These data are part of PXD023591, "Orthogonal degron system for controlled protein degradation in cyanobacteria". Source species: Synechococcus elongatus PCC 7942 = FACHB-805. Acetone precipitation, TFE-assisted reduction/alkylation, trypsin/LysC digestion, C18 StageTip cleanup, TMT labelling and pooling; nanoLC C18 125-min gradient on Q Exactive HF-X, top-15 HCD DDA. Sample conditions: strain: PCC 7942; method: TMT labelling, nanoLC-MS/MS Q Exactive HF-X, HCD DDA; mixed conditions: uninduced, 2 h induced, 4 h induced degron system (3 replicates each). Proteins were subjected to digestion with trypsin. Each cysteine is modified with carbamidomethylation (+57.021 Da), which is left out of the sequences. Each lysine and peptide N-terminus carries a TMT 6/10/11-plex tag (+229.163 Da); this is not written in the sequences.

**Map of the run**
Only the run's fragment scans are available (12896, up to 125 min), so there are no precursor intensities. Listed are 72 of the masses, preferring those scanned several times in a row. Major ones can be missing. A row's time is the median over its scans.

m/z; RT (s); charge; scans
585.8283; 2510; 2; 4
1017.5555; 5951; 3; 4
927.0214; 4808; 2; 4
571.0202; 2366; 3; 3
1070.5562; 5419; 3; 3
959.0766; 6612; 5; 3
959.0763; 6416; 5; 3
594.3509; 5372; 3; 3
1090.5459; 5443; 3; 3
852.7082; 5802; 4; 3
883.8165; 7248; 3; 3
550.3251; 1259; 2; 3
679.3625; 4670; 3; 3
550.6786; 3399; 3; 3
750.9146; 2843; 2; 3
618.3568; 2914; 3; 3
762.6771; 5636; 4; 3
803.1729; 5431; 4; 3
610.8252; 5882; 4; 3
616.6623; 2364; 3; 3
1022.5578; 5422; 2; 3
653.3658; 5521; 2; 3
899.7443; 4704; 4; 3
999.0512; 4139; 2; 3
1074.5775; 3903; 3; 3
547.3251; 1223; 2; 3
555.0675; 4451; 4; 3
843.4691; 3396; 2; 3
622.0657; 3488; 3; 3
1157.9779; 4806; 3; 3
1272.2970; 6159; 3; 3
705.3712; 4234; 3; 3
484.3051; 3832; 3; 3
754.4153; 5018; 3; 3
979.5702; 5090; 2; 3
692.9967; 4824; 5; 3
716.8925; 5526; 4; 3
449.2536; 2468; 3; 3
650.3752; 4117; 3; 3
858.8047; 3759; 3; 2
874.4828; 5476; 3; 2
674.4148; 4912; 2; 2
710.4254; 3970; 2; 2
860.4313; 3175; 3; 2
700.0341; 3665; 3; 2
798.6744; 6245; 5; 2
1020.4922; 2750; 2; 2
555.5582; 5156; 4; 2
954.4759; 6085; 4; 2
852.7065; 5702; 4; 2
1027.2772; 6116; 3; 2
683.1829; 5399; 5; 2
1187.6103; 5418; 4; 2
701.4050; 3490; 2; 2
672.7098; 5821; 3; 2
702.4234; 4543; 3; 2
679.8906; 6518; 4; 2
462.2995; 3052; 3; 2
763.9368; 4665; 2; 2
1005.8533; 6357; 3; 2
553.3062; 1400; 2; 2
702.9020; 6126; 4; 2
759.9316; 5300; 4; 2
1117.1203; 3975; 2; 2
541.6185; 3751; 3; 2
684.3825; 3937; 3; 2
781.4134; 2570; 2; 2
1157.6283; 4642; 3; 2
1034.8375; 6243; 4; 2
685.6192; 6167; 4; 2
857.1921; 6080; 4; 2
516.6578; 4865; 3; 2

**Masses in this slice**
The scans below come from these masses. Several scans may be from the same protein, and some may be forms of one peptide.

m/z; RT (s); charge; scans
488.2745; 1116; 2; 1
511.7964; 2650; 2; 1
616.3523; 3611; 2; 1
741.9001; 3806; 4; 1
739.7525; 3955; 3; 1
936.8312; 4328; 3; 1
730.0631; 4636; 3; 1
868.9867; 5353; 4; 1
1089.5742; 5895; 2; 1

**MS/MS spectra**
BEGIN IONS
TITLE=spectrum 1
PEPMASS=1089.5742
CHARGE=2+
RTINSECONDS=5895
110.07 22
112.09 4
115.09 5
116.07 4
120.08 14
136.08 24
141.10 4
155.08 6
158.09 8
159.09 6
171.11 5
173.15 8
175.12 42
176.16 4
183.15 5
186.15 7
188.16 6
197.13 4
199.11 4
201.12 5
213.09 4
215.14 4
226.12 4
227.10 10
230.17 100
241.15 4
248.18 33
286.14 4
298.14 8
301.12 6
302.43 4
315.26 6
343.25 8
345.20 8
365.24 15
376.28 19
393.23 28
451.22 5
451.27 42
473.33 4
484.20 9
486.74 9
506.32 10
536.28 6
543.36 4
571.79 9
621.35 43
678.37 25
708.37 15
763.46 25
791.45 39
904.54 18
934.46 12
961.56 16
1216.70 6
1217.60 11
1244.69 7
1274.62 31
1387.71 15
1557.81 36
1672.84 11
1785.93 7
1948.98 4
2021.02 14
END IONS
Peak assignments: y1 +R at 175.12, y3 +LY at 451.27, y6 +AAD at 708.37, y8 +PE at 934.46, y10 +PW at 1217.60, y11 +G at 1274.62, y12 +I at 1387.71, y14 +GL at 1557.81, y15 +D at 1672.84, y16 +L at 1785.93, b1 +Y at 393.23, b2 +L at 506.32, b3 +D at 621.35, b4 +G at 678.37, b5 +L at 791.45, b6 +I at 904.54, b7 +G at 961.56, b9 +PW at 1244.69, y1-NH3 at 158.09, a1 at 365.24, a5 at 763.46, a9 at 1216.70, GP internal at 155.08, GL internal at 171.11, PE-CO internal at 199.11, PE internal at 227.10, LDG internal at 286.14, PEA internal at 298.14, PEAAD internal at 484.20, imm R-NH3 at 112.09, imm Y at 136.08, imm W at 159.09, intact tag at 230.17
Match: YLDGLIGPWPEAADLYR (confidence 0.99)
From: Probable peptidase (Synpcc7942_2053, Q31LI6)

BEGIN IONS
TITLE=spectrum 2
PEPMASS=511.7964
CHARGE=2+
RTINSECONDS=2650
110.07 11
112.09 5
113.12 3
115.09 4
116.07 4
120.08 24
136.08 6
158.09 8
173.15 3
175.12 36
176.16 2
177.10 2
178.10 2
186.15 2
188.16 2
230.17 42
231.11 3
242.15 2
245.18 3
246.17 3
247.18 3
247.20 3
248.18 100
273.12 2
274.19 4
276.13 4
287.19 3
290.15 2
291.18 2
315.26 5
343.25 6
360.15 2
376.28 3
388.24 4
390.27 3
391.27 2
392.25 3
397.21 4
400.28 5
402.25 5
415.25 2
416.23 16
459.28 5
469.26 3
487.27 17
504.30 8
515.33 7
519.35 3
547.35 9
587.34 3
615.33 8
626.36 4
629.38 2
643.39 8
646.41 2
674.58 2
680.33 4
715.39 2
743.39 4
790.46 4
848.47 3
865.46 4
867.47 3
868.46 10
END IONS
Peak assignments: y1 +R at 175.12, y2 +D at 290.15, y6 at 680.33, b1 +L at 343.25, b2 +G at 400.28, b3 +F at 547.35, b4 +V at 646.41, b6 +SD at 848.47, y1-NH3 at 158.09, y2-NH3 at 273.12, y3-NH3 at 360.15, a1 at 315.26, a3 at 519.35, imm R-NH3 at 112.09, imm F at 120.08, intact tag at 230.17
Match: LGFVSDR (confidence 0.99)
From: Probable peptidase (Synpcc7942_2053, Q31LI6)
Likely also present: GEAQQFQLQVR (3+, m/z 511.62): y2 at 274.19, y3 at 402.25, b2 at 416.23, b3 at 487.27, y4 at 515.33, b4 at 615.33, y5 at 643.39, b5 at 743.39, y6 at 790.46

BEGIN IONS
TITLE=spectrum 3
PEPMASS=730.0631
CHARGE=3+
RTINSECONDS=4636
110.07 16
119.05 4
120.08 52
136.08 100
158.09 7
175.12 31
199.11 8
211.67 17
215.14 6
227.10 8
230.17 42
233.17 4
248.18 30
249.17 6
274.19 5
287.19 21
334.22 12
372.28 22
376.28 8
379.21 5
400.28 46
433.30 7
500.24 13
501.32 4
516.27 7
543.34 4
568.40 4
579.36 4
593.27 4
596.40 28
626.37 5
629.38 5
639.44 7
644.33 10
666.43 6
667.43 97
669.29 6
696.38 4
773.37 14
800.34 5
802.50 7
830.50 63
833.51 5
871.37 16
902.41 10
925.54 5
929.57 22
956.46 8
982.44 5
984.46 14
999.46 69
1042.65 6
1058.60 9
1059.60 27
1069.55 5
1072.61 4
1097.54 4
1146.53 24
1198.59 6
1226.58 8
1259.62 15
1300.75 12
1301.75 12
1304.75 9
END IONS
Peak assignments: y1 +R at 175.12, y3 +GF at 379.21, y4 +H at 516.27, y5 +Q at 644.33, y6 +E at 773.37, y7 +E at 902.41, y8 +P at 999.46, y8^2+ at 500.24, y9 +F at 1146.53, y10 +L at 1259.62, b1 +G at 287.19, b2 +L at 400.28, b4 +PV at 596.40, b5 +A at 667.43, b6 +Y at 830.50, b7 +V at 929.57, b8 +L at 1042.65, y1-NH3 at 158.09, y8-NH3 at 982.44, a2 at 372.28, a4 at 568.40, a5 at 639.44, a6 at 802.50, PE-CO internal at 199.11, PE internal at 227.10, imm H at 110.07, imm F at 120.08, imm Y at 136.08, intact tag at 230.17
Match: GLPVAYVLFPEEQHGFR (confidence 0.99)
From: Probable peptidase (Synpcc7942_2053, Q31LI6)

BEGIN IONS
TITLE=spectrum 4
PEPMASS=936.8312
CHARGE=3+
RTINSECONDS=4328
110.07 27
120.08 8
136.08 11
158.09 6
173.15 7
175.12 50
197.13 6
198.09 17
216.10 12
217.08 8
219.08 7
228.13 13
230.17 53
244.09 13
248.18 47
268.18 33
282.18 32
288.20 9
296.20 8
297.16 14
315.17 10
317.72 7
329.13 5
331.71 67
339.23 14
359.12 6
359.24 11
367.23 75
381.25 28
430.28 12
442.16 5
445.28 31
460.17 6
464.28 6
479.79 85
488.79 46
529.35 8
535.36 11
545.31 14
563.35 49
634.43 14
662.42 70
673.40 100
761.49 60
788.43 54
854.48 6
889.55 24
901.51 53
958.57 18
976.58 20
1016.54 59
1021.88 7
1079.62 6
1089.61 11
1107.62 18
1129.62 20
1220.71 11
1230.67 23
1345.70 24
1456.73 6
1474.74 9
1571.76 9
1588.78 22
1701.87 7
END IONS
Peak assignments: y1 +R at 175.12, y2 +I at 288.20, y3 +A at 359.24, y4 +A at 430.28, y5 +V at 529.35, y7 +GS at 673.40, y8 +D at 788.43, y9 +I at 901.51, y10 +D at 1016.54, y11 +L at 1129.62, y12 +T at 1230.67, y13 +D at 1345.70, y14 +E at 1474.74, y15 +N at 1588.78, y16 +I at 1701.87, b1 +H at 367.23, b2 +P at 464.28, b3 +V at 563.35, b3^2+ at 282.18, b4 +V at 662.42, b4^2+ at 331.71, b5 +V at 761.49, b5^2+ at 381.25, b6 +Q at 889.55, b6^2+ at 445.28, b7 +S at 976.58, b7^2+ at 488.79, b8 +M at 1107.62, b9 +I at 1220.71, y1-NH3 at 158.09, y14-H2O at 1456.73, y15-NH3 at 1571.76, b7-H2O at 958.57, b7-H2O^2+ at 479.79, b8-H2O at 1089.61, b8-H2O^2+ at 545.31, a1 at 339.23, a3 at 535.36, a4 at 634.43, a8 at 1079.62, PV internal at 197.13, QS-H2O internal at 198.09, QS internal at 216.10, DT internal at 217.08, SM internal at 219.08, VQ internal at 228.13, NE internal at 244.09, PVV internal at 296.20, VQS-H2O internal at 297.16, VQS internal at 315.17, NED internal at 359.12, NEDT internal at 460.17, imm H at 110.07, intact tag at 230.17
Match: HPVVVQSMINEDTLDIDGSVAAIR (confidence 0.99)
From: 4-hydroxy-3-methylbut-2-en-1-yl diphosphate synthase (ferredoxin) (ispG, Q31QC4)

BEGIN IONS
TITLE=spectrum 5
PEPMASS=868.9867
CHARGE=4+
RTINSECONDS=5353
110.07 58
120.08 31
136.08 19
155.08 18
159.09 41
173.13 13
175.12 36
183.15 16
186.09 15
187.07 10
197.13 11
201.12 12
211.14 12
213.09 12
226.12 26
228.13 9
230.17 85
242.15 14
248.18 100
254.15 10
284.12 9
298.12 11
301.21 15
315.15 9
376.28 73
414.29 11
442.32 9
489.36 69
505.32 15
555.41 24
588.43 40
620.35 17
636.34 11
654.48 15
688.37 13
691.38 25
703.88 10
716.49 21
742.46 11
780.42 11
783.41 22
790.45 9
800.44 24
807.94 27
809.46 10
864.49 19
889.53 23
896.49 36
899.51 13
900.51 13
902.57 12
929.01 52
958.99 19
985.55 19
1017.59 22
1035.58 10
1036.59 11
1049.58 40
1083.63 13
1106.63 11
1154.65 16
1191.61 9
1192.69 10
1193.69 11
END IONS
Peak assignments: y1 +K at 376.28, y2 +L at 489.36, y3 +V at 588.43, y4 +Q at 716.49, y5 +W at 902.57, b1 +A at 301.21, b2 +L at 414.29, b14^2+ at 807.94, b15^2+ +I at 864.49, b16^2+ +E at 929.01, b17^2+ +L at 985.55, b18^2+ +Q at 1049.58, b7-H2O at 900.51, PGA internal at 226.12, GAV internal at 228.13, imm F at 120.08, imm W at 159.09, intact tag at 230.17
Match: ALFTAANTDRPGAVIELQISSGEWQVLK (confidence 0.90)
From: Probable peptidase (Synpcc7942_2053, Q31LI6)

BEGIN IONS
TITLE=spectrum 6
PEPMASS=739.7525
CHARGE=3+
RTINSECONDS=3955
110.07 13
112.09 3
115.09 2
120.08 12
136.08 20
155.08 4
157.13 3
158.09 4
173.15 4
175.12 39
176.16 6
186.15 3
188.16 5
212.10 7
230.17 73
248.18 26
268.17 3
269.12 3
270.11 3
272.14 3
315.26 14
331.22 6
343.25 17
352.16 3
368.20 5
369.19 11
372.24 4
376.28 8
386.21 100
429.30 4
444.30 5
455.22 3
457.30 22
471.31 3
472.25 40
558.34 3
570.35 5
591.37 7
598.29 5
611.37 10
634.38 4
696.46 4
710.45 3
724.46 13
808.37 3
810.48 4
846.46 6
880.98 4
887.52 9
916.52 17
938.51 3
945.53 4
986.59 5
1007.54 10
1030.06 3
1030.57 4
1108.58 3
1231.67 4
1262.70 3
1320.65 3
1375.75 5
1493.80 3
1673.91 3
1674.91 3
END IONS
Peak assignments: y1 +R at 175.12, y3 +PN at 386.21, y5 +PD at 598.29, y8 +FEK at 1231.67, y10 +YV at 1493.80, y13^2+ +PGL at 880.98, b1 +I at 343.25, b2 +N at 457.30, b4 +PG at 611.37, b5 +L at 724.46, b6 +Y at 887.52, b7 +V at 986.59, b9 +FE at 1262.70, b10^2+ +K at 810.48, b12^2+ +PD at 916.52, y1-NH3 at 158.09, y2-NH3 at 272.14, y3-H2O at 368.20, y3-NH3 at 369.19, a1 at 315.26, a2 at 429.30, a5 at 696.46, PG internal at 155.08, NP internal at 212.10, PGL internal at 268.17, NPG internal at 269.12, KPD internal at 570.35, FEK internal at 634.38, imm R-NH3 at 112.09, imm F at 120.08, imm Y at 136.08, intact tag at 230.17
Match: INPGLYVFEKPDPNR (confidence 0.99)
From: 4-hydroxy-3-methylbut-2-en-1-yl diphosphate synthase (ferredoxin) (ispG, Q31QC4)

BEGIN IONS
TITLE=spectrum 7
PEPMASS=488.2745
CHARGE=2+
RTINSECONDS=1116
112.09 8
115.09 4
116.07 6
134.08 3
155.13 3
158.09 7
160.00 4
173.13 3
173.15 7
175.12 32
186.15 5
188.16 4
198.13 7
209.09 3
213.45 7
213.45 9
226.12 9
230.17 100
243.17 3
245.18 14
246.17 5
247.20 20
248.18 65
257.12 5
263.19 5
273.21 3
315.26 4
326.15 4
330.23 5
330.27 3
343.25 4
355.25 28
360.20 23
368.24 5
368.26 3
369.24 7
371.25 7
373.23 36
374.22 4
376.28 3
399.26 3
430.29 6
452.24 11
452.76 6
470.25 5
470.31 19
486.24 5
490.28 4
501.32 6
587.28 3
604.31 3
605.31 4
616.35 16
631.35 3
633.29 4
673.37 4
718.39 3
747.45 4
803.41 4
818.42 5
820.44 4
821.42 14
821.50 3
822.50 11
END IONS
Peak assignments: y1 +R at 175.12, y3 +GQ at 360.20, y6 +SAD at 633.29, b1 +L at 343.25, b2 +S at 430.29, b3 +A at 501.32, b4 +D at 616.35, b5 +G at 673.37, y1-NH3 at 158.09, a1 at 315.26, imm R-NH3 at 112.09, intact tag at 230.17
Match: LSADGQR (confidence 0.99)
From: Probable peptidase (Synpcc7942_2053, Q31LI6)

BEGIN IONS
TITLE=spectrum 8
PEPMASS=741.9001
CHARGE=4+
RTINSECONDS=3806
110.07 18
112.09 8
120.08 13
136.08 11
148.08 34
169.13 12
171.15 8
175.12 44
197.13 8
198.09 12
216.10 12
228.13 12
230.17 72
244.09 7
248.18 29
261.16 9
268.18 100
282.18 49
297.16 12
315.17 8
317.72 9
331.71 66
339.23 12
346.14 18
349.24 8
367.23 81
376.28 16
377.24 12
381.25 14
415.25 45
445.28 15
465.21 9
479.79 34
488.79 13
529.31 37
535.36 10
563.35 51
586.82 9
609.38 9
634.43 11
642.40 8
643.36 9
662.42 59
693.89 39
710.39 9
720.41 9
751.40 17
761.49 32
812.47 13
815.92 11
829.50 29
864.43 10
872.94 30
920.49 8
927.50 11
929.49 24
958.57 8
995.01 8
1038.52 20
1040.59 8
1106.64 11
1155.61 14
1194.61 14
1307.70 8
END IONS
Against scan 4, this peptide measures about 156.10 Da heavier. The peaks in common include that scan's b3^2+, b4, b4^2+, b5, b5^2+, b6^2+, b7^2+ and y1. Moved by the same mass: scan 4's y7 to 829.50 (y8 here).
Peak assignments: y1 +R at 175.12, y8 at 829.50, y8^2+ at 415.25, y10^2+ +ID at 529.31, y11^2+ +D at 586.82, y12^2+ +L at 643.36, y13^2+ +T at 693.89, y14^2+ +D at 751.40, y15^2+ +E at 815.92, y16^2+ +N at 872.94, y17^2+ +I at 929.49, y18^2+ +M at 995.01, y19^2+ +S at 1038.52, b1 +H at 367.23, b3 +PV at 563.35, b3^2+ at 282.18, b4 +V at 662.42, b4^2+ at 331.71, b5 +V at 761.49, b5^2+ at 381.25, b6^2+ +Q at 445.28, b7^2+ +S at 488.79, y8-NH3 at 812.47, y9-NH3 at 927.50, y10-NH3 at 1040.59, y11-NH3 at 1155.61, y16-NH3^2+ at 864.43, y17-H2O^2+ at 920.49, b7-H2O at 958.57, b7-H2O^2+ at 479.79, a1 at 339.23, a3 at 535.36, a4 at 634.43, PV-CO internal at 169.13, PV internal at 197.13, QS-H2O internal at 198.09, QS internal at 216.10, VQ internal at 228.13, NE internal at 244.09, VQS-H2O internal at 297.16, VQS internal at 315.17, imm H at 110.07, imm R-NH3 at 112.09, intact tag at 230.17
Match: HPVVVQSMINEDTLDIDGSVAAIRR (confidence 0.99)
From: 4-hydroxy-3-methylbut-2-en-1-yl diphosphate synthase (ferredoxin) (ispG, Q31QC4)

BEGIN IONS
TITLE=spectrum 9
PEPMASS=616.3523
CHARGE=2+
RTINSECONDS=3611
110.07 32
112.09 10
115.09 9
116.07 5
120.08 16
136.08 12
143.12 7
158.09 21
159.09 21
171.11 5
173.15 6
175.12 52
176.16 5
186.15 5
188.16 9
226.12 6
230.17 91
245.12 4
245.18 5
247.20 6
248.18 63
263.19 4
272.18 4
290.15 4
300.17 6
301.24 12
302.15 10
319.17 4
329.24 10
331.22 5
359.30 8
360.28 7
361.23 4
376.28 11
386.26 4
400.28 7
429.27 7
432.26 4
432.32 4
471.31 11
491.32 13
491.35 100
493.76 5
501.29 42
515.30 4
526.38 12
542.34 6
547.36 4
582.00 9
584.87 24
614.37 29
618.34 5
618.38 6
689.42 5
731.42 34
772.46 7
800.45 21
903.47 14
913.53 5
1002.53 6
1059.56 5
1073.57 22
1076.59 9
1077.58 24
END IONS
Peak assignments: y1 +R at 175.12, y3 +GS at 319.17, y4 +I at 432.26, y5 +W at 618.34, y6 +I at 731.42, y8 +GD at 903.47, b1 +V at 329.24, b2 +G at 386.26, b3 +D at 501.29, b4 +I at 614.37, b5 +W at 800.45, b6 +I at 913.53, y1-NH3 at 158.09, y2-NH3 at 245.12, y3-NH3 at 302.15, a1 at 301.24, a5 at 772.46, imm R-NH3 at 112.09, imm W at 159.09, intact tag at 230.17
Match: VGDIWIGSR (confidence 0.99)
From: 4-hydroxy-3-methylbut-2-en-1-yl diphosphate synthase (ferredoxin) (ispG, Q31QC4)

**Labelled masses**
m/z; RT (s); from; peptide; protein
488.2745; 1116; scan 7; LSADGQR; Probable peptidase (Q31LI6)
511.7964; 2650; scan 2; LGFVSDR; Probable peptidase (Q31LI6)
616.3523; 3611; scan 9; VGDIWIGSR; ispG
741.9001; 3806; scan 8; HPVVVQSMINEDTLDIDGSVAAIRR; ispG
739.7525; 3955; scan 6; INPGLYVFEKPDPNR; ispG
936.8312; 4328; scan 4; HPVVVQSMINEDTLDIDGSVAAIR; ispG
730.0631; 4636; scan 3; GLPVAYVLFPEEQHGFR; Probable peptidase (Q31LI6)
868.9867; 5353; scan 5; ALFTAANTDRPGAVIELQISSGEWQVLK; Probable peptidase (Q31LI6)
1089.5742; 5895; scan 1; YLDGLIGPWPEAADLYR; Probable peptidase (Q31LI6)

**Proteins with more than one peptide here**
- Scans 1, 2, 3, 5 and 7: 5 peptides of Probable peptidase (Synpcc7942_2053, Q31LI6). These scans cover residues 174-180, 234-240, 326-353, 530-546 and 588-604 of its 643 residues.
- Scans 4, 6, 8 and 9: 4 peptides of 4-hydroxy-3-methylbut-2-en-1-yl diphosphate synthase (ferredoxin) (ispG, Q31QC4). These scans cover residues 28-61 and 123-137 of its 407 residues.